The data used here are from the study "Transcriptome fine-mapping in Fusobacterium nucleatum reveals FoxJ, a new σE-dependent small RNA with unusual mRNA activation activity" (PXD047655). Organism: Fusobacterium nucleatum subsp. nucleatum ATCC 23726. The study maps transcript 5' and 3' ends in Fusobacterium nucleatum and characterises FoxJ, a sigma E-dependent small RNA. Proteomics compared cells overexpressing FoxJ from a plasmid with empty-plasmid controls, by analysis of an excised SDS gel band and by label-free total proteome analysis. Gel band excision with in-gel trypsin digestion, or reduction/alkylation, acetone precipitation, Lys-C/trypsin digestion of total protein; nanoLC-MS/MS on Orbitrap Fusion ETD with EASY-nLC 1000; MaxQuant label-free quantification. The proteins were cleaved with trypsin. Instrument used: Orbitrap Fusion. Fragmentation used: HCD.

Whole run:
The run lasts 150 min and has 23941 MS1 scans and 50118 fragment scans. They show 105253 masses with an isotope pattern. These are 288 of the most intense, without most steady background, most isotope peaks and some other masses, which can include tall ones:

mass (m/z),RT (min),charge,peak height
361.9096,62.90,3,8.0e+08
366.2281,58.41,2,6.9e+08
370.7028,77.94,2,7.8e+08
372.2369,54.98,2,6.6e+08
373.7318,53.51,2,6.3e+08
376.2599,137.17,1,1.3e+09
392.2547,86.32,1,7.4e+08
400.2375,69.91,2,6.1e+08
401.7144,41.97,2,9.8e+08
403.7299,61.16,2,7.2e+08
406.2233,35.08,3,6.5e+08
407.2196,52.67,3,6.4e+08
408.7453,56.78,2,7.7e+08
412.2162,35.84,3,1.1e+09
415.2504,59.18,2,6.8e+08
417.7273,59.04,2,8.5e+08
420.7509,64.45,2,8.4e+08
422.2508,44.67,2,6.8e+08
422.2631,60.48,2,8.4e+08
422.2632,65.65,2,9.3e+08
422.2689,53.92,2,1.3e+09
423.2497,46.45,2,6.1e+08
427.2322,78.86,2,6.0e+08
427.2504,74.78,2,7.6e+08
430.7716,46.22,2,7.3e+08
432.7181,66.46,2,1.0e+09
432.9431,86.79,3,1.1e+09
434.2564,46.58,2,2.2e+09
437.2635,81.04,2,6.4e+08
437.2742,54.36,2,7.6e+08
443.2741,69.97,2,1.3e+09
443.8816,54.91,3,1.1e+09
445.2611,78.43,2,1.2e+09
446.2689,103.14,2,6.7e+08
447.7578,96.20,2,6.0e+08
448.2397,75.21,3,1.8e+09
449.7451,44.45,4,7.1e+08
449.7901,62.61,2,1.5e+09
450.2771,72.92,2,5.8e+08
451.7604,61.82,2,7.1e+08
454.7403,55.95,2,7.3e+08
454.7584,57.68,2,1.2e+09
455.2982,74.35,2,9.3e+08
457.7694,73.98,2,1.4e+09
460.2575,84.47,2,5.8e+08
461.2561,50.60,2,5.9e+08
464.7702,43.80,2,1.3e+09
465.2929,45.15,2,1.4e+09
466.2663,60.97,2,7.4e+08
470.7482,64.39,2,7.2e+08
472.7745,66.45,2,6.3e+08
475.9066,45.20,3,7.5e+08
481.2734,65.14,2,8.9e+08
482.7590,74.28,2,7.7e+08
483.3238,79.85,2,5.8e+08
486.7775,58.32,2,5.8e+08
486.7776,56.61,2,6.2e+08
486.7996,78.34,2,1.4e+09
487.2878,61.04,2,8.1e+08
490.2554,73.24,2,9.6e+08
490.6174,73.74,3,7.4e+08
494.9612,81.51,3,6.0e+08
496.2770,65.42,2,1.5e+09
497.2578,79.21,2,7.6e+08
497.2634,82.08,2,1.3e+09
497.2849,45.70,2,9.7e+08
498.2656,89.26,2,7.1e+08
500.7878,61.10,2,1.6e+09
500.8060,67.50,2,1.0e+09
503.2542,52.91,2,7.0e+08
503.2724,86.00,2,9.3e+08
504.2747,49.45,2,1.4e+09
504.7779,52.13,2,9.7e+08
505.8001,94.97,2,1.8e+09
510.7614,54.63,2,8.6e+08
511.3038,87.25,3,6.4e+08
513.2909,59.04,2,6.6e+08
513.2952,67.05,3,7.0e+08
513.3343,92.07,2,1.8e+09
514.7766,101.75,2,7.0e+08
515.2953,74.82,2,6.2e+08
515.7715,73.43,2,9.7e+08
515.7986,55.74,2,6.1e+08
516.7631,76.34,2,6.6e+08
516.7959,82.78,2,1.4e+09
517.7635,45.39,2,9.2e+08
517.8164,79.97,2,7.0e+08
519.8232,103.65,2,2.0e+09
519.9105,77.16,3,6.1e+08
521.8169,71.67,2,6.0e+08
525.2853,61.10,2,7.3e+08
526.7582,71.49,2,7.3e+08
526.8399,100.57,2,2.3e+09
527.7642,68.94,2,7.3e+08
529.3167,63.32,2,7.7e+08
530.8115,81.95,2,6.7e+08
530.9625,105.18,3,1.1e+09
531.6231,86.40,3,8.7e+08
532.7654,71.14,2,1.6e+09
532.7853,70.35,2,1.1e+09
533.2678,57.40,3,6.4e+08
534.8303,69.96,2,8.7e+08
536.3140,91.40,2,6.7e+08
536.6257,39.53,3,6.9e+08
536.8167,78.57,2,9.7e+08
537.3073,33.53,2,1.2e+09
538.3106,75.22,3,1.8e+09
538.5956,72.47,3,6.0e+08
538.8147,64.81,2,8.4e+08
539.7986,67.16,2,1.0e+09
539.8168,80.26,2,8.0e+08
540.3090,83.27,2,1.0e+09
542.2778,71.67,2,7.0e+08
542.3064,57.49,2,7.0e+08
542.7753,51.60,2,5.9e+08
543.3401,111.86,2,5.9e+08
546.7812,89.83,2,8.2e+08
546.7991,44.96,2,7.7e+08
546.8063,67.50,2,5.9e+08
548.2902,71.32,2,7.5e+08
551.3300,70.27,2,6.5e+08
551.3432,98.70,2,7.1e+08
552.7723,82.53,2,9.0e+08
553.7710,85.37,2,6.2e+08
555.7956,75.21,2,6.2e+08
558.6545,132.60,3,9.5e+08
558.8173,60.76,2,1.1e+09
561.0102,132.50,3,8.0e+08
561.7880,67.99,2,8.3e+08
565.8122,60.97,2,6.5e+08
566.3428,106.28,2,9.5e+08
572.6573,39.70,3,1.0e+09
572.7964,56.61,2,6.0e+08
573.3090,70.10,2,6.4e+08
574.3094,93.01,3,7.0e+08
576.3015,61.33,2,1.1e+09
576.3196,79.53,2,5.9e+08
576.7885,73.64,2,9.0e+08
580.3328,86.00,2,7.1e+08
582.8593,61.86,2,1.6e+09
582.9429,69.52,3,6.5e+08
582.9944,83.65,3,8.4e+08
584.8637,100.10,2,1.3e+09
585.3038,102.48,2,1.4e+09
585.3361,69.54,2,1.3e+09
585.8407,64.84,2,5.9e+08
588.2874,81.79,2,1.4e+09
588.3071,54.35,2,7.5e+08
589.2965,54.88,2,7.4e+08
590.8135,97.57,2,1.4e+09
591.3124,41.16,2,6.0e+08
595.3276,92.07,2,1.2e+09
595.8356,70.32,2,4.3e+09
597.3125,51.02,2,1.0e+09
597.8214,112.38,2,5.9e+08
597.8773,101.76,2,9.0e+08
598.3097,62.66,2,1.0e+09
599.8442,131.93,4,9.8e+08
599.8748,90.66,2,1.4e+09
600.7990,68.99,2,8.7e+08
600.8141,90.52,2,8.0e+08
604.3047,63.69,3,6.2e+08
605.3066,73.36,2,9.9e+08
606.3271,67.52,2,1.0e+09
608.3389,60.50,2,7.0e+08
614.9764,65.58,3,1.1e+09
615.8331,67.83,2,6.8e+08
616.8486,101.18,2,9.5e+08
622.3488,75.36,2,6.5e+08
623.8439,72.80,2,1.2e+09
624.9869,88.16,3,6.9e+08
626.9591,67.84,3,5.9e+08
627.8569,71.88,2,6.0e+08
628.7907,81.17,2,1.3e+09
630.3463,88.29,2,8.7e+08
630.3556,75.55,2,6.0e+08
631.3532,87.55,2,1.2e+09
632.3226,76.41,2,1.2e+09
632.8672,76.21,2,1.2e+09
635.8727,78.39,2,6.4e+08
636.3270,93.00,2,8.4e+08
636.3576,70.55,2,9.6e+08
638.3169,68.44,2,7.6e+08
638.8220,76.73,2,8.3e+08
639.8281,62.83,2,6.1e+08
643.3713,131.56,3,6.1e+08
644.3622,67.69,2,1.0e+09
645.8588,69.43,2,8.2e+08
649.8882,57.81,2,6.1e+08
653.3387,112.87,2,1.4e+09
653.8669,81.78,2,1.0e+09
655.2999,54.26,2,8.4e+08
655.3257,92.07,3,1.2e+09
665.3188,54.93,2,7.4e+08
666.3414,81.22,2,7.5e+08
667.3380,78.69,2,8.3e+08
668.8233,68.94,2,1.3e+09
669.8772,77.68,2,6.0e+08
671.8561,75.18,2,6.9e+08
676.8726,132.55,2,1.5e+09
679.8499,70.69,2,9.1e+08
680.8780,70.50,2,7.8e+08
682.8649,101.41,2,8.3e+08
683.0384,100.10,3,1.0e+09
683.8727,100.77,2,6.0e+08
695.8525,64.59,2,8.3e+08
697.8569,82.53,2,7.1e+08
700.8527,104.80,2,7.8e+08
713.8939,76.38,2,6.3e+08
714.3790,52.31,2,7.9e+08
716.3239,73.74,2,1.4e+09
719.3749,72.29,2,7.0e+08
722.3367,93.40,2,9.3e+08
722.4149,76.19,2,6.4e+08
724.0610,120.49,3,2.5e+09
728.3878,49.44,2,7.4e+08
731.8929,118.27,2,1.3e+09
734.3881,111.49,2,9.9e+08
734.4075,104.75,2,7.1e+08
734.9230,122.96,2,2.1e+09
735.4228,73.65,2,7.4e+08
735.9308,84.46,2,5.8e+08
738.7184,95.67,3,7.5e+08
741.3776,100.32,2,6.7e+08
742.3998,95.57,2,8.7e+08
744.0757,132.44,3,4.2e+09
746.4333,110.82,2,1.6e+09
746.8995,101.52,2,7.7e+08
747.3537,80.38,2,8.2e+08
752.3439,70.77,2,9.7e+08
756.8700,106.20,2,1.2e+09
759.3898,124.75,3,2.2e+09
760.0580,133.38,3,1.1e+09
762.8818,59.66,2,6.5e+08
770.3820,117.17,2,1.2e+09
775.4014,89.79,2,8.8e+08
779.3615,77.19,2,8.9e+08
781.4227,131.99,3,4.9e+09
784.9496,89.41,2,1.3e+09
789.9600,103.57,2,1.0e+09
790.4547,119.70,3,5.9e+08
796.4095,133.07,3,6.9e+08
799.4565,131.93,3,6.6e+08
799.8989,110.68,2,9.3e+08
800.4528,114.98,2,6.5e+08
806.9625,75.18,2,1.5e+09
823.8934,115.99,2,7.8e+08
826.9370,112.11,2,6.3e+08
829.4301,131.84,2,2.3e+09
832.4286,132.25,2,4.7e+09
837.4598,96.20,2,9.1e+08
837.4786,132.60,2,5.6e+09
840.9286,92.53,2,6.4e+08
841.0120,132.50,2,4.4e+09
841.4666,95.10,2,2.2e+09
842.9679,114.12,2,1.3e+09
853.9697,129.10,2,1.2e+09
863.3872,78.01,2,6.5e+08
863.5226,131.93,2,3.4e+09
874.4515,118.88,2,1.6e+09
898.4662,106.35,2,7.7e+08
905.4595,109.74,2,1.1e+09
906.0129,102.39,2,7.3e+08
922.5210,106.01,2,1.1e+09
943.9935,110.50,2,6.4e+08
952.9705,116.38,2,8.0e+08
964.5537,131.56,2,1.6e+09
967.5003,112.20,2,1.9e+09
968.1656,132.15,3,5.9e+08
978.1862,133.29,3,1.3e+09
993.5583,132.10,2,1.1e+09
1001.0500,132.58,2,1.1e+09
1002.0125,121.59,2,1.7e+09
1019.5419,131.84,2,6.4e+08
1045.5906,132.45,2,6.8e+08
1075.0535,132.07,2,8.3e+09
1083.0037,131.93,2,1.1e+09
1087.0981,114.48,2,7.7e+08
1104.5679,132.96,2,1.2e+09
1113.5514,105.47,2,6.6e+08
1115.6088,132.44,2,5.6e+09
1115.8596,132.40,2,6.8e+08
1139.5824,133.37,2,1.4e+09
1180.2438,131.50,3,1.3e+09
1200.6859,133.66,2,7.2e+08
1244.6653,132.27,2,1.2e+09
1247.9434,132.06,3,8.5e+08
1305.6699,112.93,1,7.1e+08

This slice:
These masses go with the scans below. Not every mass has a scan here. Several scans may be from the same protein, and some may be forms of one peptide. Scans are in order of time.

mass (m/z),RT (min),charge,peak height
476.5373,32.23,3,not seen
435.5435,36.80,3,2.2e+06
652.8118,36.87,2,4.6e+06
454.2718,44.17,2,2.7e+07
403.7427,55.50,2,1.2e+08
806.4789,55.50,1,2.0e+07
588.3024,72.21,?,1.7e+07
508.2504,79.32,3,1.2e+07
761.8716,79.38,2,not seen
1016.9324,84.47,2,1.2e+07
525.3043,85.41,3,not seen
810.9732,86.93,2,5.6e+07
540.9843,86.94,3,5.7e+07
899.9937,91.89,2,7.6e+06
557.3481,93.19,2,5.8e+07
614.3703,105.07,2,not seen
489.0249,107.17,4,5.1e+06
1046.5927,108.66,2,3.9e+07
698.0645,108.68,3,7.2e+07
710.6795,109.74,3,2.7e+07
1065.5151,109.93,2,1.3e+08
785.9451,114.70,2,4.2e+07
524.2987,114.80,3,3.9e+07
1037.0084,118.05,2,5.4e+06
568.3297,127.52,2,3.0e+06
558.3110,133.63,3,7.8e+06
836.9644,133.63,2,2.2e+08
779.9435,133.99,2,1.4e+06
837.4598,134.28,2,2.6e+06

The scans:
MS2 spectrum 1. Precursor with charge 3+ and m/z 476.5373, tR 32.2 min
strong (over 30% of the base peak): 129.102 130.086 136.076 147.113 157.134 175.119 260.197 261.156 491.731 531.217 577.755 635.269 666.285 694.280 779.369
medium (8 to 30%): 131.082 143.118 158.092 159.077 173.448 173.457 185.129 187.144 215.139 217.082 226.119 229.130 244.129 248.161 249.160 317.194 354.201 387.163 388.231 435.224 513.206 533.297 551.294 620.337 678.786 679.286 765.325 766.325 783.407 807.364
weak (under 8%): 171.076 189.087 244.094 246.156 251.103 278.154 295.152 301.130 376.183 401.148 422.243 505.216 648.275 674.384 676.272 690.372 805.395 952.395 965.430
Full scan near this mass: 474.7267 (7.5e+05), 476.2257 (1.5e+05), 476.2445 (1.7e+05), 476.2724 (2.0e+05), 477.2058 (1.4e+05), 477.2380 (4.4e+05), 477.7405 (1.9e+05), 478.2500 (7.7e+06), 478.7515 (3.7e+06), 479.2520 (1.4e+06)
Assignments: a2 131.082 | imm(Y) 136.076 | y1-NH3 158.092 | b2 159.077 | y1 175.119 | y2-NH3 229.130 | y2 246.156 | y3 317.194 | y6^2 354.201 | y4 388.231 | y8^2 491.731 | y5 551.294 | y10^2 577.755 | y11^2 635.269 | y12^2 678.786 | y12^2 isotope 679.286 | y6-NH3 690.372 | y7-NH3 805.395 | y8-NH3 965.430
ID: ASDGDC(+57.02)DRYAAAR
P(correct): 99%
Protein: DUF4241 domain-containing protein (HMPREF0397_0599, D5RBL4)

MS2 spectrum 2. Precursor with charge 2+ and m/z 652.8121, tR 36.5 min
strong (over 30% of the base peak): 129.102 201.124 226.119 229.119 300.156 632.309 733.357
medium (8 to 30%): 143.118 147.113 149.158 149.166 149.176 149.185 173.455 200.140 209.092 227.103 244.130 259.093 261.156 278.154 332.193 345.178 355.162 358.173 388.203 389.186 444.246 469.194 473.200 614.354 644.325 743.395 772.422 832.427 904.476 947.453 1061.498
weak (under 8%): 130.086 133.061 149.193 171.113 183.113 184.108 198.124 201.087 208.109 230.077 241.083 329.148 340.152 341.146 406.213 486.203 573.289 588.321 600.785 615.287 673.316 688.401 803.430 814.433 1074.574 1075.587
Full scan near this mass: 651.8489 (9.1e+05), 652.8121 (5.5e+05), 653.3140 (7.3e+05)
Assignments: y1-H2O 129.102 | y1-NH3 130.086 | y1 147.113 | b2-H2O 226.119 | b2-NH3 227.103 | b2 244.130 | y2 278.154 | int. NDV 329.148 | b3-NH3 341.146 | int. PEQ 355.162 | b3 358.173 | y3-H2O 388.203 | y3-NH3 389.186 | y3 406.213 | b4 473.200 | int. PEQM 486.203 | y5-NH3 615.287 | y5 632.309 | b6 673.316 | y6 733.357 | y7 832.427 | y8 947.453 | y9 1061.498
ID: DKNDVTPEQMK
P(correct): 99%
Protein: Septum site-determining protein MinD (minD, D5RC51)
Likely co-fragmented peptide: VEAVTDKVEAKN (2+, m/z 651.85): y1 133.061 | b2 229.119 | y2 261.156 | b3 300.156 | y3 332.193 | y6 688.401 | b7 743.395 | y7 803.430 | y8 904.476 | y10 1074.574

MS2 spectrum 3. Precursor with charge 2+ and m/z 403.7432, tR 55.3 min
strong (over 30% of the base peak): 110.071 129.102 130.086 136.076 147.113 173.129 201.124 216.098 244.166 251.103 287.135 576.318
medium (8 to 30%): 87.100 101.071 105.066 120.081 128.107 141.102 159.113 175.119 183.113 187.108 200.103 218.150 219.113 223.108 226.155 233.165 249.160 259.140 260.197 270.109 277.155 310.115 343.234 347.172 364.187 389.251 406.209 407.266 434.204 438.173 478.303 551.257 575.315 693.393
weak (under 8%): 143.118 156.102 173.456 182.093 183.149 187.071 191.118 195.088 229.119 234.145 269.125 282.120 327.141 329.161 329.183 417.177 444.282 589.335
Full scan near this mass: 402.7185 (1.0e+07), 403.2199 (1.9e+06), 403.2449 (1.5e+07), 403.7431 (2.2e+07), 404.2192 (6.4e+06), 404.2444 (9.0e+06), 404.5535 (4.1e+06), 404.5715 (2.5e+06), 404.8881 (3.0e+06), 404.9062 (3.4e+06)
Assignments: imm(Q) 101.071 | imm(F) 120.081 | y1-H2O 129.102 | y1-NH3 130.086 | y1 147.113 | a2 173.129 | b2-H2O 183.113 | b2 201.124 | y2 260.197 | int. SQA-H2O 269.125 | int. SQA 287.135 | b3 329.183 | int. QAF 347.172 | y3 407.266 | int. SQAF 434.204 | y4 478.303 | y5-NH3 589.335 | y6 693.393
ID: ISQAFIK
P(correct): 99%
Protein: Septum site-determining protein MinD (minD, D5RC51)

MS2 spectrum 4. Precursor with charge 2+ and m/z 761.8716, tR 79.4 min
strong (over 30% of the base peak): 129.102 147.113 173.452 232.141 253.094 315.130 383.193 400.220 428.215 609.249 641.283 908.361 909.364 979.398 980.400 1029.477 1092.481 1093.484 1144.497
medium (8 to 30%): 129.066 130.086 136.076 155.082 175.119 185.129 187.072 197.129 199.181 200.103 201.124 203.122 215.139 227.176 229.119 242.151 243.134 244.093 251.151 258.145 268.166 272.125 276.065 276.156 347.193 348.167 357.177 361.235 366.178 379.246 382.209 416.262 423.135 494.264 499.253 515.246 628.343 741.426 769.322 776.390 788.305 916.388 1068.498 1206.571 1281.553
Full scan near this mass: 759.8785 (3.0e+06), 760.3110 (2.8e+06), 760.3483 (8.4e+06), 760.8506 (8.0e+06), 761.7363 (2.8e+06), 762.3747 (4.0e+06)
Assignments: y1-H2O 129.102 | y1-NH3 130.086 | y1 147.113 | y2-H2O 258.145 | y2 276.156 | y3 347.193 | b3-H2O 361.235 | b3 379.246 | b8^2 515.246 | y10^2 641.283 | y6 769.322 | y7 916.388 | b8 1029.477 | y9 1144.497 | y10 1281.553
ID: KLHDLFC(+57.02)DFAEK
P(correct): 99%
Protein: DUF4241 domain-containing protein (HMPREF0397_0599, D5RBL4)
Likely co-fragmented peptide: AGADIIAPSDMMDGR (2+, m/z 760.35): b2 129.066 | y1 175.119 | b3 200.103 | y2 232.141 | b4 315.130 | b5 428.215 | y5 609.249 | y8 908.361 | y9 979.398 | y10 1092.481

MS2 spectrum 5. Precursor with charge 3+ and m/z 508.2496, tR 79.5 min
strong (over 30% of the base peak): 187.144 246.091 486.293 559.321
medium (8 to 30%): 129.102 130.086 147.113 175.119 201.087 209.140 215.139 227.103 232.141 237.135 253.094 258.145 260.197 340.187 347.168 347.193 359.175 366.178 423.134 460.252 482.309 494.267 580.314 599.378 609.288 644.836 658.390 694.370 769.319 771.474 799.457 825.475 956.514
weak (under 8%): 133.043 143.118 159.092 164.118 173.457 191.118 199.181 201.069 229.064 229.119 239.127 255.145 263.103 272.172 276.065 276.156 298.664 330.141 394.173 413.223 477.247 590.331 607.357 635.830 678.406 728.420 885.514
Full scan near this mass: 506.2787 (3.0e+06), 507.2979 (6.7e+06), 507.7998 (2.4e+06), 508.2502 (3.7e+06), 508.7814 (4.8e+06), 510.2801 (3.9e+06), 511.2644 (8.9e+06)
The same neutral mass as scan 4, in a different charge state and at about the same time. Shared peaks include that scan's y1, y2, y3 and y6.
Assignments: y1-H2O 129.102 | y1-NH3 130.086 | imm(C(cam)) 133.043 | y1 147.113 | b4-NH3^2 239.127 | y2-H2O 258.145 | y2 276.156 | y3 347.193 | b4-NH3 477.247 | b5-NH3 590.331 | b5 607.357 | y5 609.288 | y6 769.319
ID: KLHDLFC(+57.02)DFAEK
P(correct): 90%
Protein: DUF4241 domain-containing protein (HMPREF0397_0599, D5RBL4)
Likely co-fragmented peptide: TLAELPELK (2+, m/z 507.30): b2 215.139 | y2 260.197 | y4 486.293 | y5 599.378 | y6 728.420 | y7 799.457

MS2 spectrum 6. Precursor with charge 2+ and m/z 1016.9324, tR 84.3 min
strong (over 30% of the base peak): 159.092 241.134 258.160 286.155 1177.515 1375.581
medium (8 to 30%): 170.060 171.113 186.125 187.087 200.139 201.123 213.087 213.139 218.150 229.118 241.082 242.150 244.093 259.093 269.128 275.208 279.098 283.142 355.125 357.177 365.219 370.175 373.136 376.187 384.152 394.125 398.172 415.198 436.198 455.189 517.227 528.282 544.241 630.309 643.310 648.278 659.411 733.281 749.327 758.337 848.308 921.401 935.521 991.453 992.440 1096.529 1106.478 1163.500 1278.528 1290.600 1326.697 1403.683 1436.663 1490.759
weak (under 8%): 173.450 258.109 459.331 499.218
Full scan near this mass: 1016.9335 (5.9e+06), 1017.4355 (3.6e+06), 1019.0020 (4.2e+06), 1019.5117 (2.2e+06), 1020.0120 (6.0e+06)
Assignments: imm(W) 159.092 | y2-H2O 200.139 | y2-NH3 201.123 | int. PD 213.087 | y2 218.150 | int. VE 229.118 | int. EE-H2O 241.082 | int. EN 244.093 | a2 258.160 | int. EE 259.093 | int. YD 279.098 | b2 286.155 | int. EEN-H2O 355.125 | y3 365.219 | int. EEN 373.136 | int. NPDG 384.152 | int. YDD 394.125 | b3 415.198 | int. PDGNA 455.189 | y4 528.282 | b4 544.241 | y5 643.310 | y6 758.337 | y7 921.401 | y8 992.440 | y9 1106.478 | y10 1163.500 | y11 1278.528 | y12 1375.581
ID: WVEENPDGNAYDDYFAK
P(correct): 99%
Protein: DUF4241 domain-containing protein (HMPREF0397_0599, D5RBL4)

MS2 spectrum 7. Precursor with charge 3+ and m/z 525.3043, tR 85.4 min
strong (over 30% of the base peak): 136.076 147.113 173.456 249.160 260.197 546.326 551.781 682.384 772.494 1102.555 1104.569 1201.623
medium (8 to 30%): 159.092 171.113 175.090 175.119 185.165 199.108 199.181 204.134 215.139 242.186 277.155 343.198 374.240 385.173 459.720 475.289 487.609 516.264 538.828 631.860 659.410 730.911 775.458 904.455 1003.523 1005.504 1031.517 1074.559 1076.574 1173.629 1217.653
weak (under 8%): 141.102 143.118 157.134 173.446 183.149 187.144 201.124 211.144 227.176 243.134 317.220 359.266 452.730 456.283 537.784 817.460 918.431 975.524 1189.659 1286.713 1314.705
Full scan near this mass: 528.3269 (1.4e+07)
Assignments: y1 147.113 | a2 183.149 | b2 211.144 | y2-H2O 242.186 | y2 260.197 | y3 359.266 | int. PTGE 385.173 | y13^3 487.609 | b9^2 516.264 | y9^2 538.828 | y11^2 631.860 | y12^2 682.384 | y13^2 730.911 | a9 1003.523 | b9 1031.517 | a12 1286.713 | b12 1314.705
ID: IPTGEFRTELAVIK
P(correct): 98%
Protein: DUF4241 domain-containing protein (HMPREF0397_0599, D5RBL4)

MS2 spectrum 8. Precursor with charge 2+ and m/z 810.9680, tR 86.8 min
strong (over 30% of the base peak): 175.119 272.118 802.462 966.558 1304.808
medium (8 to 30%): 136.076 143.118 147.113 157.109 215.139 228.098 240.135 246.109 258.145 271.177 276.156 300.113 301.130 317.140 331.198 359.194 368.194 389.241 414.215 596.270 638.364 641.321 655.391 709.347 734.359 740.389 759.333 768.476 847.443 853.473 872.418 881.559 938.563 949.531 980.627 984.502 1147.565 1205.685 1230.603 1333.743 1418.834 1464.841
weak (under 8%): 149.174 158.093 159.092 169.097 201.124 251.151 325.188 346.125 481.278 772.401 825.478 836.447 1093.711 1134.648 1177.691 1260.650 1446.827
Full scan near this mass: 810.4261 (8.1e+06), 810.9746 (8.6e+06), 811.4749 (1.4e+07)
Assignments: y1-H2O 157.109 | y1-NH3 158.093 | int. PA 169.097 | y1 175.119 | int. PAA 240.135 | y2-NH3 271.177 | b2-NH3 300.113 | b2 317.140 | int. PNL 325.188 | int. PAAQ 368.194 | int. PAAQI 481.278 | y6-NH3 638.364 | b5 641.321 | y6 655.391 | b6 740.389 | y7 768.476 | p-NH3^2 802.462 | a7 825.478 | b7-NH3 836.447 | b7 853.473 | y8 881.559 | a8 938.563 | b8-NH3 949.531 | b8 966.558 | y9 980.627 | y10 1093.711 | b10 1134.648 | a11 1177.691 | b11 1205.685 | y12 1304.808 | b12 1333.743 | a13 1418.834 | b13 1446.827 | y13 1464.841
ID: RC(+57.02)PNLVLLPAAQIR
P(correct): 90%
Protein: Septum site-determining protein MinD (minD, D5RC51)
Likely co-fragmented peptide: TSGIIYHITEDIEK (2+, m/z 809.92): y1 147.113 | b3 246.109 | y2 276.156 | b4 359.194 | y3 389.241 | y6 734.359 | b7 772.401 | y7 847.443 | y8 984.502 | y9 1147.565 | b11 1230.603 | y10 1260.650

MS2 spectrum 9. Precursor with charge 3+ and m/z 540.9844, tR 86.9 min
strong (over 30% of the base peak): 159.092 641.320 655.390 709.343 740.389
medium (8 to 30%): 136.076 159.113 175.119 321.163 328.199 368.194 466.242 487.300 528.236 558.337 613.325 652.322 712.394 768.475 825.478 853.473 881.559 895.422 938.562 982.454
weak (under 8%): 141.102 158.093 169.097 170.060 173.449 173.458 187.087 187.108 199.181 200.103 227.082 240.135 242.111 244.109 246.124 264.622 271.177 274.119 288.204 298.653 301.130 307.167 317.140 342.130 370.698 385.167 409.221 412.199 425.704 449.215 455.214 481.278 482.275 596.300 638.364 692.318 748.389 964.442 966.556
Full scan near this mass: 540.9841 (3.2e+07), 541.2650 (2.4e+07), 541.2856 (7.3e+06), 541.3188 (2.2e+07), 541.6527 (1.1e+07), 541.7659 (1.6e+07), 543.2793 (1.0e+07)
The same neutral mass as scan 8, at another charge and at about the same time. The peaks in common include that scan's b5, b6, b7, b8, y1, y6, y7 and y8.
Assignments: int. PA-CO 141.102 | y1-NH3 158.093 | int. PA 169.097 | y1 175.119 | int. AQ 200.103 | int. PAA 240.135 | b4^2 264.622 | y2-NH3 271.177 | y2 288.204 | b2 317.140 | b5^2 321.163 | y6^2 328.199 | int. PAAQ 368.194 | b6^2 370.698 | int. PAAQI 481.278 | y4 487.300 | b4 528.236 | y5 558.337 | a5 613.325 | y6-NH3 638.364 | b5 641.320 | y6 655.390 | a6 712.394 | b6 740.389 | y7 768.475 | a7 825.478 | b7 853.473 | y8 881.559 | a8 938.562 | b8 966.556
ID: RC(+57.02)PNLVLLPAAQIR
P(correct): 99%
Protein: Septum site-determining protein MinD (minD, D5RC51)
Likely co-fragmented peptide: VSWGWGAYR (2+, m/z 541.27): b2 187.108 | y3 409.221 | y4 466.242 | y5 652.322 | y6 709.343 | y7 895.422 | y8 982.454

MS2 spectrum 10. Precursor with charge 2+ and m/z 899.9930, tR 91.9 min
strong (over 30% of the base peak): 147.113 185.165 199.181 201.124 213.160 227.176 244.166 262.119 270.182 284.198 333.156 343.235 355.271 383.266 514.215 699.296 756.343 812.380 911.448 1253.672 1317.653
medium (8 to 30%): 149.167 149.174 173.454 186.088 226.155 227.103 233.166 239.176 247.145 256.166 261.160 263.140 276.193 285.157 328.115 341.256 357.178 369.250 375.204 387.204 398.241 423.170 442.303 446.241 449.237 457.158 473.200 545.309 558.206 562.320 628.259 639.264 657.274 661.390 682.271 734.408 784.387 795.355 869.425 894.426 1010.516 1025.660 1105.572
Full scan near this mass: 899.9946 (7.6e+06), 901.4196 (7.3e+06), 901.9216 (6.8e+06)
Assignments: y1 147.113 | a2 199.181 | b2 227.176 | int. GVV 256.166 | y2 261.160 | int. LGV 270.182 | b3 284.198 | int. PDD 328.115 | a4 355.271 | int. LGVV 369.250 | b4 383.266 | y4 449.237 | int. PDDE 457.158 | int. PDDET 558.206 | y5 562.320 | int. PDDETV 657.274 | y6 661.390 | y10 1105.572 | y12 1317.653
ID: LLGVVPDDETVVISTNK
P(correct): 99%
Protein: Septum site-determining protein MinD (minD, D5RC51)
Likely co-fragmented peptide: VLFNAPESAENAIVVPK (2+, m/z 899.49): b2 213.160 | y2 244.166 | y3 343.235 | y4 442.303 | b5 545.309 | y12 1253.672

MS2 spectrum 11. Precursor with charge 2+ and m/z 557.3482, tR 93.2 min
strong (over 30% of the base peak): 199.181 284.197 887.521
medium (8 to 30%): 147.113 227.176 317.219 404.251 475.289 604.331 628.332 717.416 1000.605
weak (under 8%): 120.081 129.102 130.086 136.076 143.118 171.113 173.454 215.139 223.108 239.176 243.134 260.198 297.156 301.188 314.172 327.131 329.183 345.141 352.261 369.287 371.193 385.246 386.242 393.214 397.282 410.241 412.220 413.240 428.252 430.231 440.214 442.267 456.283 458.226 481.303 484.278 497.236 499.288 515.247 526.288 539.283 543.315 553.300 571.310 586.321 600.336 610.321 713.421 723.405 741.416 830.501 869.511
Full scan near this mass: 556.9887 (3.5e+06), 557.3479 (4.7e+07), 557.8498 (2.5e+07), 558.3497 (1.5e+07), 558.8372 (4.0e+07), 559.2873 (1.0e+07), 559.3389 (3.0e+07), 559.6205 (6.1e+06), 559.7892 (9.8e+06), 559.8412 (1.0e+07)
Assignments: y1-H2O 129.102 | y1-NH3 130.086 | int. IG-CO 143.118 | y1 147.113 | int. IG 171.113 | a2 199.181 | int. LE-CO 215.139 | b2 227.176 | int. LE 243.134 | y2 260.198 | b3 284.197 | int. LEA 314.172 | y3 317.219 | int. ASGI 329.183 | int. EASG 345.141 | a4 369.287 | y4-H2O 386.242 | b4 397.282 | y4 404.251 | int. GLLE 413.240 | y5 475.289 | y6-H2O 586.321 | y6 604.331 | y7 717.416 | y8 830.501 | y9-H2O 869.511 | y9 887.521 | y10 1000.605
ID: IIGLLEASGIK
P(correct): 99%
Protein: Septum site-determining protein MinD (minD, D5RC51)

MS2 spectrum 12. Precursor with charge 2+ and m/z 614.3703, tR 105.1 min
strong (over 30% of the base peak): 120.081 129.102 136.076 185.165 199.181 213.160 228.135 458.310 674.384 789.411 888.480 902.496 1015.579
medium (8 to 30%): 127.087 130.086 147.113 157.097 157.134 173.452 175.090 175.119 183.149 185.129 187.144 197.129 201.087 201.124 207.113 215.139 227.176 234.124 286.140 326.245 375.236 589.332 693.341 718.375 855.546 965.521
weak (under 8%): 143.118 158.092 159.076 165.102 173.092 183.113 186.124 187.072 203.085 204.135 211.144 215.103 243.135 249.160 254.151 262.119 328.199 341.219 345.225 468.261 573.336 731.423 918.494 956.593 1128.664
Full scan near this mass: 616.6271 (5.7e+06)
Assignments: y1-NH3 158.092 | y1 175.119 | a2 185.165 | int. LL-CO 199.181 | b2 213.160 | int. LL 227.176 | int. DIG 286.140 | b3 326.245 | y3-NH3 328.199 | y3 345.225 | y4 458.310 | y5 573.336 | y6 674.384 | y7 789.411 | y8 902.496 | y9 1015.579 | y10 1128.664
ID: VLLIDTDIGLR
P(correct): 99%
Protein: Septum site-determining protein MinD (minD, D5RC51)

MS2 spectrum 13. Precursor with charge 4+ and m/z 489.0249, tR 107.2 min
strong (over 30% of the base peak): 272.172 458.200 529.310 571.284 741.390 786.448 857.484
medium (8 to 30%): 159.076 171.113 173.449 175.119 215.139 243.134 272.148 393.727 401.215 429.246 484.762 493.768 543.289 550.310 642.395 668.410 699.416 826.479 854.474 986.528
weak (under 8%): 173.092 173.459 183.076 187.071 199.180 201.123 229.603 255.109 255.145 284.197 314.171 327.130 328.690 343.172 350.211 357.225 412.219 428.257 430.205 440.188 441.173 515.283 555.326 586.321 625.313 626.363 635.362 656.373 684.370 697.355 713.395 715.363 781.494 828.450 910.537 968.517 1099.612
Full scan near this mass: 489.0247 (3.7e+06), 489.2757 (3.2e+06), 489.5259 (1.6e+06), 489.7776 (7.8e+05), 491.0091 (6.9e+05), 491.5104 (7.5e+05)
Assignments: a2 159.076 | int. IG 171.113 | y1 175.119 | b2 187.071 | int. LE-CO 215.139 | b4^2 229.603 | int. LE 243.134 | y2-NH3 255.145 | y2 272.172 | int. IIG 284.197 | int. LEA 314.171 | int. ADR 343.172 | y6^2 350.211 | y7^2 393.727 | y3 401.215 | y8^2 429.246 | a4 430.205 | b4-H2O 440.188 | b4-NH3 441.173 | b4 458.200 | y9^2 493.768 | y4 529.310 | a5 543.289 | y10^2 550.310 | b5 571.284 | y12-H2O^2 626.363 | y12^2 635.362 | y5 642.395 | a6 656.373 | b6 684.370 | y6 699.416 | a7 713.395 | b7 741.390 | y7 786.448 | a8 826.479 | b8 854.474 | y8 857.484 | y9-H2O 968.517 | y9 986.528 | y10 1099.612
ID: DADRIIGLLEASGIKEPR
P(correct): 99%
Protein: Septum site-determining protein MinD (minD, D5RC51)

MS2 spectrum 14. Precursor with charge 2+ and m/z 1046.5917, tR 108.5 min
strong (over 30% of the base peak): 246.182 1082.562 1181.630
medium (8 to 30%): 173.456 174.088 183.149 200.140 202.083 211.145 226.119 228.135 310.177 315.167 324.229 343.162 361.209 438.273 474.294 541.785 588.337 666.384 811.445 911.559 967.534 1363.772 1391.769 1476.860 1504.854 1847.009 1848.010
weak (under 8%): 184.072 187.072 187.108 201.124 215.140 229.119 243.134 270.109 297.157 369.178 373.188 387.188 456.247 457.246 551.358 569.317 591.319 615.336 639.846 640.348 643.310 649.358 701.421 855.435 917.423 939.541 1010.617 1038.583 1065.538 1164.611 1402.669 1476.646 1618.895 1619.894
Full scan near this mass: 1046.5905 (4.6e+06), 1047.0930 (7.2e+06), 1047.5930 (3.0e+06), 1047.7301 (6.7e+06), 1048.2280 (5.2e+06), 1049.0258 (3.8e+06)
Assignments: int. PL-CO 183.149 | int. EG 187.072 | a2 200.140 | int. LD-CO 201.124 | int. PL 211.145 | int. IE-CO 215.140 | b2 228.135 | int. LD 229.119 | int. IE 243.134 | y2 246.182 | int. PLL 324.229 | int. NLD 343.162 | y3 361.209 | int. PLLN 438.273 | int. LNLD 456.247 | y4 474.294 | b10^2 541.785 | int. PLLNL 551.358 | b5 569.317 | y5 588.337 | b11^2 591.319 | b12^2 639.846 | b12^2 isotope 640.348 | int. PLLNLD 666.384 | y6 701.421 | b7 811.445 | y8 911.559 | a9 939.541 | b9 967.534 | b10-NH3 1065.538 | b10 1082.562 | b11-NH3 1164.611 | b11 1181.630 | a13 1363.772 | b13 1391.769 | a14 1476.860 | b14 1504.854 | b15 1618.895 | b15 isotope 1619.894 | b17 1847.009 | b17 isotope 1848.010
ID: NIANRIEGVDVPLLNLDVK
P(correct): 99%
Protein: Septum site-determining protein MinD (minD, D5RC51)

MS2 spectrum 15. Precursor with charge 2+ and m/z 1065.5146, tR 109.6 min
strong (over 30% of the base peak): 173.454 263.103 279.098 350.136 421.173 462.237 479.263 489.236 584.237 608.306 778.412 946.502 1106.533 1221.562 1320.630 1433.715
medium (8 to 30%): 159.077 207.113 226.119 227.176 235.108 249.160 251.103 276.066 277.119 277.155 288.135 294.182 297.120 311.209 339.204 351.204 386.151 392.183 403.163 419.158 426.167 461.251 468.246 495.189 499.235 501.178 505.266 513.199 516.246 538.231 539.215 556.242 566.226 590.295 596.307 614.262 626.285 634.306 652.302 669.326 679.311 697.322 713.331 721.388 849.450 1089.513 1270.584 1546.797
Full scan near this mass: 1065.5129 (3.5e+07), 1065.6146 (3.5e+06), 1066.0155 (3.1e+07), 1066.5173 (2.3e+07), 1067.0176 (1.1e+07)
Assignments: b2 159.077 | int. SF-CO 207.113 | int. PAG 226.119 | int. IL 227.176 | int. SF 235.108 | int. DY-CO 251.103 | int. FD 263.103 | int. DC(+57.02) 276.066 | y2-NH3 277.155 | int. DY 279.098 | b3-H2O 288.135 | y2 294.182 | int. PAGI 339.204 | int. SFD 350.136 | y3 351.204 | int. C(+57.02)PAG 386.151 | int. DYI 392.183 | b4-H2O 403.163 | b4 421.173 | int. FDY 426.167 | y4-H2O 461.251 | y4-NH3 462.237 | int. PAGIE 468.246 | y4 479.263 | int. DYIL 505.266 | int. SFDY 513.199 | a5 556.242 | b5-H2O 566.226 | b5 584.237 | y5-H2O 590.295 | int. PAGIEQ 596.307 | y5 608.306 | y12-NH3^2 652.302 | a6 669.326 | b6-H2O 679.311 | b6 697.322 | y6 721.388 | y7 778.412 | y8 849.450 | y9 946.502 | y10-NH3 1089.513 | y10 1106.533 | y11 1221.562 | y12 1320.630 | y13 1433.715 | y14 1546.797
ID: ASFDYILVDC(+57.02)PAGIEQGFK
P(correct): 99%
Protein: Septum site-determining protein MinD (minD, D5RC51)

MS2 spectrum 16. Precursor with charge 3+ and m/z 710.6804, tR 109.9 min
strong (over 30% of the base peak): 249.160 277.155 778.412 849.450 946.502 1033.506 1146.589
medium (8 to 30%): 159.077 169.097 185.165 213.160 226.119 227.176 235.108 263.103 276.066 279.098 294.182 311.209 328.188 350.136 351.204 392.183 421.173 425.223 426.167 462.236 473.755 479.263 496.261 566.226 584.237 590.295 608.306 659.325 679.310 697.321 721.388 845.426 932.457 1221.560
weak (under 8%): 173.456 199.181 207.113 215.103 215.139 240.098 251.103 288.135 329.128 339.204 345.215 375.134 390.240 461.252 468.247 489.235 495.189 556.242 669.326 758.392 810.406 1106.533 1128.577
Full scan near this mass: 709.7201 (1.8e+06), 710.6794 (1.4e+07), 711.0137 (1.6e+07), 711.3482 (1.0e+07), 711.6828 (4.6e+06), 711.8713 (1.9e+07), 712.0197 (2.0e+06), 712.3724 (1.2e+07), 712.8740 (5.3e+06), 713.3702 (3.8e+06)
The same neutral mass as scan 15, at another charge and at about the same time. Recurring here: scan 15's y4, y5, y6, y7, y8, y9, y10 and y11.
Assignments: b2 159.077 | int. PA 169.097 | int. LV-CO 185.165 | int. IL-CO 199.181 | int. SF-CO 207.113 | int. LV 213.160 | int. VD 215.103 | int. PAG 226.119 | int. IL 227.176 | int. SF 235.108 | int. DY-CO 251.103 | int. FD 263.103 | int. DC(+57.02) 276.066 | y2-NH3 277.155 | int. DY 279.098 | b3-H2O 288.135 | y2 294.182 | int. LVD 328.188 | int. C(+57.02)PA 329.128 | int. PAGI 339.204 | int. SFD 350.136 | y3 351.204 | int. VDC(+57.02) 375.134 | int. YIL 390.240 | int. DYI 392.183 | b4 421.173 | int. FDY 426.167 | y4-H2O 461.252 | y4-NH3 462.236 | int. PAGIE 468.247 | y9^2 473.755 | y4 479.263 | a5 556.242 | b5-H2O 566.226 | b5 584.237 | y5-H2O 590.295 | y5 608.306 | a6 669.326 | b6-H2O 679.310 | b6 697.321 | y6 721.388 | y7 778.412 | b7 810.406 | y8 849.450 | y9 946.502 | y10 1106.533 | y11 1221.560
ID: ASFDYILVDC(+57.02)PAGIEQGFK
P(correct): 99%
Protein: Septum site-determining protein MinD (minD, D5RC51)

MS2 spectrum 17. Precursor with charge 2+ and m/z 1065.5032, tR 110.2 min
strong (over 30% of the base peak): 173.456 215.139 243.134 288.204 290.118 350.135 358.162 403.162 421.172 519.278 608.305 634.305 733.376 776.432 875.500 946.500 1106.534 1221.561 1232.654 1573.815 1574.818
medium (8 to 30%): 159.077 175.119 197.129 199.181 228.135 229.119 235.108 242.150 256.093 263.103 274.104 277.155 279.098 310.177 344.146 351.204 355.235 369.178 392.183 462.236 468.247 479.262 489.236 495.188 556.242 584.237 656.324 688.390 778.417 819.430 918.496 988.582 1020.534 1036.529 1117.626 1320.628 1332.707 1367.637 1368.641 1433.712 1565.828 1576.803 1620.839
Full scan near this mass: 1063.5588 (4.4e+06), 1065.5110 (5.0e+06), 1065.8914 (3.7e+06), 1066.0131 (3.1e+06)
Same precursor as scan 15. Shared peaks include that scan's y4, y5, y7, y9, y10, y11, y12 and y13.
Assignments: b2 159.077 | int. AGI 242.150 | y2-NH3 277.155 | int. SFD 350.135 | y3 351.204 | int. DYI 392.183 | b4-H2O 403.162 | b4 421.172 | y4-NH3 462.236 | int. PAGIE 468.247 | y4 479.262 | a5 556.242 | b5 584.237 | y5 608.305 | y7 778.417 | y9 946.500 | y10 1106.534 | y11 1221.561 | y12 1320.628 | y13 1433.712
ID: ASFDYILVDC(+57.02)PAGIEQGFK
P(correct): 85%
Alternatives: ASDFYILVDC(+57.02)PAGIEQGFK [5%]
Protein: Septum site-determining protein MinD (minD, D5RC51)

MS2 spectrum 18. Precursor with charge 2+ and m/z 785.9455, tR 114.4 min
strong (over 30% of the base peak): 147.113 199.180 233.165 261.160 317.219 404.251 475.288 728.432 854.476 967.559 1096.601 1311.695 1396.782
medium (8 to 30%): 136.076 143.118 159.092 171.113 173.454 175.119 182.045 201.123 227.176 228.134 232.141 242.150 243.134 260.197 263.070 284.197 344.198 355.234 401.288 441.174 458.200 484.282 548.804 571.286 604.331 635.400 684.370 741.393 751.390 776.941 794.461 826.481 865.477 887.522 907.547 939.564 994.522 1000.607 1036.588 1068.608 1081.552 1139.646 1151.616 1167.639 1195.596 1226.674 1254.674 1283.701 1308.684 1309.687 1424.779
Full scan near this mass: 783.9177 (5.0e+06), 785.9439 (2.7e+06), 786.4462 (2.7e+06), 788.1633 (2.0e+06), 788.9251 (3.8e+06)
Compared with scan 13, this peptide measures about 382.19 Da lighter. Recurring here: scan 13's b4, b5, b6, b7 and b8. Shifted by that mass: that scan's y4 to 147.113 (y1 here), y5 to 260.197 (y2 here), y6 to 317.219 (y3 here), y7 to 404.251 (y4 here), y8 to 475.288 (y5 here).
Assignments: int. IG-CO 143.118 | y1 147.113 | int. IG 171.113 | int. II-CO 199.180 | int. II 227.176 | int. LE 243.134 | y2 260.197 | int. IIG 284.197 | y3 317.219 | y4 404.251 | b4-NH3 441.174 | b4 458.200 | y5 475.288 | b9^2 484.282 | b10^2 548.804 | b5 571.286 | y6 604.331 | y12^2 635.400 | b6 684.370 | y14^2 728.432 | b7 741.393 | p-H2O^2 776.941 | a8 826.481 | b8 854.476 | y9 887.522 | a9 939.564 | b9 967.559 | y10 1000.607 | a10 1068.608 | b10 1096.601 | a11 1139.646 | b11 1167.639 | a12 1226.674 | b12 1254.674 | a13 1283.701 | b13 1311.695 | a14 1396.782 | b14 1424.779
ID: DADRIIGLLEASGIK
P(correct): 99%
Protein: Septum site-determining protein MinD (minD, D5RC51)

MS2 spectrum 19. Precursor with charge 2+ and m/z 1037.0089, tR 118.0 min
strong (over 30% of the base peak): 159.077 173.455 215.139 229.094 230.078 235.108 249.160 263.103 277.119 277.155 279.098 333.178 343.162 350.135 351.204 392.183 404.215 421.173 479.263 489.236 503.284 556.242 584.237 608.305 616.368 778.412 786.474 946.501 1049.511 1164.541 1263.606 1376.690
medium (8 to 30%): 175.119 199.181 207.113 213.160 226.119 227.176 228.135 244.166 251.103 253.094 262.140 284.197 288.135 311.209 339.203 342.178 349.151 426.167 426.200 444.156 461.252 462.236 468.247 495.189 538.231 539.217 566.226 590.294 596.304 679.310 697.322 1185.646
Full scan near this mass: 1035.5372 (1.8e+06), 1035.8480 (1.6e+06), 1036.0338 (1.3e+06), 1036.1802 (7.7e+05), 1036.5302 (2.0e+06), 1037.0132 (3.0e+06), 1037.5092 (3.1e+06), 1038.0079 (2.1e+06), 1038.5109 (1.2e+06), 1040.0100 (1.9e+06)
Against scan 17, this peptide measures about 56.99 Da lighter. The peaks in common include scan 17's b2, b4, b5, y3, y4, y5, y7 and y9.
Assignments: b2 159.077 | int. PAG 226.119 | y2-NH3 277.155 | b3-H2O 288.135 | int. PAGI 339.203 | int. SFD 350.135 | y3 351.204 | int. DYI 392.183 | b4 421.173 | int. FDY 426.167 | y4-H2O 461.252 | y4-NH3 462.236 | int. PAGIE 468.247 | y4 479.263 | a5 556.242 | b5-H2O 566.226 | b5 584.237 | y5-H2O 590.294 | int. PAGIEQ 596.304 | y5 608.305 | b6-H2O 679.310 | b6 697.322 | y7 778.412 | y9 946.501 | y10 1049.511 | y11 1164.541 | y12 1263.606 | y13 1376.690
ID: ASFDYILVDCPAGIEQGFK
P(correct): 99%
Protein: Septum site-determining protein MinD (minD, D5RC51)

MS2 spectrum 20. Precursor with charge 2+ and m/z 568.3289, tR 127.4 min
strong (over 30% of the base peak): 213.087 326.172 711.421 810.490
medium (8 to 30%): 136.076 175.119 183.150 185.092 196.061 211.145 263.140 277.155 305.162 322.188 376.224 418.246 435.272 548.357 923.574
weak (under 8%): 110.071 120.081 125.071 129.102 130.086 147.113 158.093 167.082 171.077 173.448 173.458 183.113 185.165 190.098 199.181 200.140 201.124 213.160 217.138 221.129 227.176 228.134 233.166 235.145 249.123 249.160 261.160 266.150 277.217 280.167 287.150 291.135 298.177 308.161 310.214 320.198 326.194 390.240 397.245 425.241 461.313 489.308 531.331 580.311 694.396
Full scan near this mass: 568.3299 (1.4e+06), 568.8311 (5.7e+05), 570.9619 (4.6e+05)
Assignments: imm(F) 120.081 | imm(Y) 136.076 | y1-NH3 158.093 | y1 175.119 | int. PL-CO 183.150 | a2 185.092 | int. LV-CO 185.165 | int. LI-CO 199.181 | int. PL 211.145 | b2 213.087 | int. LV 213.160 | int. LI 227.176 | int. IF-CO 233.166 | int. VY-CO 235.145 | int. YL-CO 249.160 | int. IF 261.160 | int. VY 263.140 | int. YL 277.155 | a3 298.177 | y2-NH3 305.162 | b3-H2O 308.161 | int. PLV 310.214 | y2 322.188 | b3 326.172 | int. LVY 376.224 | int. YLI 390.240 | a4 397.245 | y3-NH3 418.246 | b4 425.241 | y3 435.272 | int. LVYL 489.308 | y4-NH3 531.331 | y4 548.357 | y5-NH3 694.396 | y5 711.421 | y6 810.490 | y7 923.574
ID: DPLVYLIFR
P(correct): 99%
Protein: DUF4241 domain-containing protein (HMPREF0397_0599, D5RBL4)

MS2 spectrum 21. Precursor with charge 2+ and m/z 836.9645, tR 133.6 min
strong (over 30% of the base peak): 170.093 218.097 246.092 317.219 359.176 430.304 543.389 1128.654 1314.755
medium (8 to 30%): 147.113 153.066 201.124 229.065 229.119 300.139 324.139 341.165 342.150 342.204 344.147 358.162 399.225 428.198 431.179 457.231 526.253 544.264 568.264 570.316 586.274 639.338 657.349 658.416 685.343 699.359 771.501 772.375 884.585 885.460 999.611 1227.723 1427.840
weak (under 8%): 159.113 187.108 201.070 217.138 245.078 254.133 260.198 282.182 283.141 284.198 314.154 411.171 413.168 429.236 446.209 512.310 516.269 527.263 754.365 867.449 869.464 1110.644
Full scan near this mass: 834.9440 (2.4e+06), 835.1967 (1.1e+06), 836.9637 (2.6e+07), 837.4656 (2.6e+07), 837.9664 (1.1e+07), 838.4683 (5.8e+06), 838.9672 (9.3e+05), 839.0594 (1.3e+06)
Assignments: y1 147.113 | int. SV-CO 159.113 | int. SV 187.108 | int. LS 201.124 | a2 218.097 | b2-NH3 229.065 | int. VE 229.119 | int. ED 245.078 | b2 246.092 | y2 260.198 | int. ILG 284.198 | y3 317.219 | b3-H2O 341.165 | b3-NH3 342.150 | int. DIL 342.204 | int. VED 344.147 | int. EDI 358.162 | b3 359.176 | int. DILG 399.225 | b4-H2O 428.198 | int. LSVE 429.236 | y4 430.304 | int. SVED 431.179 | b4 446.209 | int. VEDI 457.231 | b5-H2O 527.263 | y5 543.389 | y6 658.416 | y7 771.501 | y8 884.585 | y9 999.611 | y10-H2O 1110.644 | y10 1128.654 | y11 1227.723 | y12 1314.755 | y13 1427.840
ID: NMLSVEDILDILGIK
P(correct): 95%
Protein: Septum site-determining protein MinD (minD, D5RC51)

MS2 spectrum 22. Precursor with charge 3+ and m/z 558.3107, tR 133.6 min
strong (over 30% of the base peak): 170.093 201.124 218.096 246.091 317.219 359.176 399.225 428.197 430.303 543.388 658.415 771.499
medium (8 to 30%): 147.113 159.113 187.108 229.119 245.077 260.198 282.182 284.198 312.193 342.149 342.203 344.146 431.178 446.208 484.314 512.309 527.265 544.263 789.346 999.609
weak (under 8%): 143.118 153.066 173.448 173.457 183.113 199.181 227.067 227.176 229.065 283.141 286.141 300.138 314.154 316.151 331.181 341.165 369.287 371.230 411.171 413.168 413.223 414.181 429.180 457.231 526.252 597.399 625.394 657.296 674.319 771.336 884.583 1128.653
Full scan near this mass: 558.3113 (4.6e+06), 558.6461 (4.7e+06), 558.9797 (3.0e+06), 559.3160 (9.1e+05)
Same neutral mass as scan 21, at another charge and at about the same time. Shared peaks include that scan's y3, y4, y5, y6, y7, y8, y9 and y10.
Assignments: y1 147.113 | y3^2 159.113 | int. LS-H2O 183.113 | int. SV 187.108 | int. IL-CO 199.181 | int. LS 201.124 | a2 218.096 | int. ED-H2O 227.067 | int. IL 227.176 | b2-NH3 229.065 | int. VE 229.119 | int. ED 245.077 | b2 246.091 | y2 260.198 | int. ILG 284.198 | int. SVE 316.151 | y3 317.219 | a3 331.181 | b3-H2O 341.165 | b3-NH3 342.149 | int. DIL 342.203 | int. VED 344.146 | b3 359.176 | int. DILG 399.225 | b4-H2O 428.197 | b4-NH3 429.180 | y4 430.303 | int. SVED 431.178 | b4 446.208 | int. VEDI 457.231 | b5-H2O 527.265 | y5 543.388 | b6-NH3 657.296 | y6 658.415 | b6 674.319 | b7-H2O 771.336 | y7 771.499 | b7 789.346 | y8 884.583 | y9 999.609 | y10 1128.653
ID: NMLSVEDILDILGIK
P(correct): 98%
Protein: Septum site-determining protein MinD (minD, D5RC51)

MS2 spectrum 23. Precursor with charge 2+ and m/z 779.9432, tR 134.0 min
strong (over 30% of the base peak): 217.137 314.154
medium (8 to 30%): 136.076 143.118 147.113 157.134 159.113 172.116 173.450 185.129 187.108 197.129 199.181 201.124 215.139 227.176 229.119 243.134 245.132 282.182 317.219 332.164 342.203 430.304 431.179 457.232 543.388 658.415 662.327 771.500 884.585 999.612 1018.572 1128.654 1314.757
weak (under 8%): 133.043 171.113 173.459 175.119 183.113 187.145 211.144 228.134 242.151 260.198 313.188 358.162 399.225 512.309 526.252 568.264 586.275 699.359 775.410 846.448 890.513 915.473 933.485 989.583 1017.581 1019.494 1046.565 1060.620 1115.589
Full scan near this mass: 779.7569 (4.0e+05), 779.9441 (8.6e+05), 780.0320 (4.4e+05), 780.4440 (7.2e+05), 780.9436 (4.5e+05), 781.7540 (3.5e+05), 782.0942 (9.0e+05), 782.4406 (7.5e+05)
Relative to scan 22, the neutral mass is about 114.04 Da lighter. The peaks in common include that scan's y3, y4, y5, y6, y7, y8, y9 and y10. Shifted by that mass: scan 22's b3 to 245.132 (b2 here), b4 to 332.164 (b3 here).
Assignments: int. LG-CO 143.118 | y1 147.113 | int. SV-CO 159.113 | int. LG 171.113 | int. LS-H2O 183.113 | int. SV 187.108 | int. IL-CO 199.181 | int. LS 201.124 | a2 217.137 | int. IL 227.176 | int. VE 229.119 | b2 245.132 | y2 260.198 | b3-H2O 314.154 | y3 317.219 | b3 332.164 | int. DIL 342.203 | int. EDI 358.162 | int. DILG 399.225 | y4 430.304 | int. SVED 431.179 | int. VEDI 457.232 | y5 543.388 | y6 658.415 | y7 771.500 | y8 884.585 | y9 999.612 | y10 1128.654 | y12 1314.757
ID: MLSVEDILDILGIK
P(correct): 99%
Protein: Septum site-determining protein MinD (minD, D5RC51)

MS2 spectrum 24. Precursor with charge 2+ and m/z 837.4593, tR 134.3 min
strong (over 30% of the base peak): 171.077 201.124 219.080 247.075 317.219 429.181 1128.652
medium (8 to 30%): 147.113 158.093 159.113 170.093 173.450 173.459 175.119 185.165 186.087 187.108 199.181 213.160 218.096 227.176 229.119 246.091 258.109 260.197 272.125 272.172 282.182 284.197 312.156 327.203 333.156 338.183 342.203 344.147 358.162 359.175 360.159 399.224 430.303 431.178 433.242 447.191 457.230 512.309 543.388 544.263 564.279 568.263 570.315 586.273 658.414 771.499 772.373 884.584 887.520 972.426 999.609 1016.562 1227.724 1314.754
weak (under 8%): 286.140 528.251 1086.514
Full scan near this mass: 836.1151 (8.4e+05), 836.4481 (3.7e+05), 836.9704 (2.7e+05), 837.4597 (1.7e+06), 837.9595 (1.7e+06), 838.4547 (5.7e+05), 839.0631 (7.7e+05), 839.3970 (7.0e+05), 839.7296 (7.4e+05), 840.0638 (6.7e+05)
Compared with scan 21, this peptide measures about 0.99 Da heavier. Shared peaks include that scan's y5, y6, y7, y8, y9, y10, y11 and y12. Shifted by that mass: that scan's b2 to 247.075, b3 to 360.159, b4 to 447.191.
Assignments: y1 147.113 | int. SV-CO 159.113 | int. SV 187.108 | int. IL-CO 199.181 | int. LS 201.124 | a2 219.080 | int. IL 227.176 | int. VE 229.119 | b2 247.075 | y2 260.197 | int. ILG 284.197 | y3 317.219 | int. DIL 342.203 | int. VED 344.147 | int. EDI 358.162 | b3 360.159 | int. DILG 399.224 | b4-H2O 429.181 | y4 430.303 | int. SVED 431.178 | b4 447.191 | int. VEDI 457.230 | b5-H2O 528.251 | y5 543.388 | y6 658.414 | y7 771.499 | y8 884.584 | y9 999.609 | y10 1128.652 | y11 1227.724 | y12 1314.754
ID: N(+0.98)MLSVEDILDILGIK
P(correct): 99%
Protein: Septum site-determining protein MinD (minD, D5RC51)

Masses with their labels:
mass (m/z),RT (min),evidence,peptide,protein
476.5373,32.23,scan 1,ASDGDC(+57.02)DRYAAAR,DUF4241 domain-containing protein (D5RBL4)
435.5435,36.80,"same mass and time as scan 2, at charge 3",DKNDVTPEQMK,minD
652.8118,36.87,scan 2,DKNDVTPEQMK,minD
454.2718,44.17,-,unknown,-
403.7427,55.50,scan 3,ISQAFIK,minD
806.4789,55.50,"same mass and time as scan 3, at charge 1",ISQAFIK,minD
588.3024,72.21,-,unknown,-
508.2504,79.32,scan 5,KLHDLFC(+57.02)DFAEK,DUF4241 domain-containing protein (D5RBL4)
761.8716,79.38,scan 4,KLHDLFC(+57.02)DFAEK,DUF4241 domain-containing protein (D5RBL4)
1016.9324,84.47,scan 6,WVEENPDGNAYDDYFAK,DUF4241 domain-containing protein (D5RBL4)
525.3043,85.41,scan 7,IPTGEFRTELAVIK,DUF4241 domain-containing protein (D5RBL4)
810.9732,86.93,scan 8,RC(+57.02)PNLVLLPAAQIR,minD
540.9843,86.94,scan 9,RC(+57.02)PNLVLLPAAQIR,minD
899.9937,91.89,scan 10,LLGVVPDDETVVISTNK,minD
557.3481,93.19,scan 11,IIGLLEASGIK,minD
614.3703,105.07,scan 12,VLLIDTDIGLR,minD
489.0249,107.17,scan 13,DADRIIGLLEASGIKEPR,minD
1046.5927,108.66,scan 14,NIANRIEGVDVPLLNLDVK,minD
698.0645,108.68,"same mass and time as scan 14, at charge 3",NIANRIEGVDVPLLNLDVK,minD
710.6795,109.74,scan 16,ASFDYILVDC(+57.02)PAGIEQGFK,minD
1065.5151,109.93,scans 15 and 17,ASFDYILVDC(+57.02)PAGIEQGFK,minD
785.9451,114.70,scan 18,DADRIIGLLEASGIK,minD
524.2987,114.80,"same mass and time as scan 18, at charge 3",DADRIIGLLEASGIK,minD
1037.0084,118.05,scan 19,ASFDYILVDCPAGIEQGFK,minD
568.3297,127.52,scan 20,DPLVYLIFR,DUF4241 domain-containing protein (D5RBL4)
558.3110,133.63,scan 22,NMLSVEDILDILGIK,minD
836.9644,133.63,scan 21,NMLSVEDILDILGIK,minD
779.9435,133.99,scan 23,MLSVEDILDILGIK,minD
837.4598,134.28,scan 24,N(+0.98)MLSVEDILDILGIK,minD

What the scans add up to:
- Scans 1, 4, 5, 6, 7 and 20: 5 peptides of DUF4241 domain-containing protein (HMPREF0397_0599, D5RBL4). These scans cover residues 57-65, 74-100 and 145-173 of its 251 residues.
- Scans 2, 3, 8, 9, 10, 11, 12, 13, 14, 15, 16, 17, 18, 19, 21, 22, 23 and 24: 12 peptides of Septum site-determining protein MinD (minD, D5RC51). These scans cover residues 35-45, 71-77, 80-104, 112-130, 152-169, 184-215 and 233-251 of its 264 residues.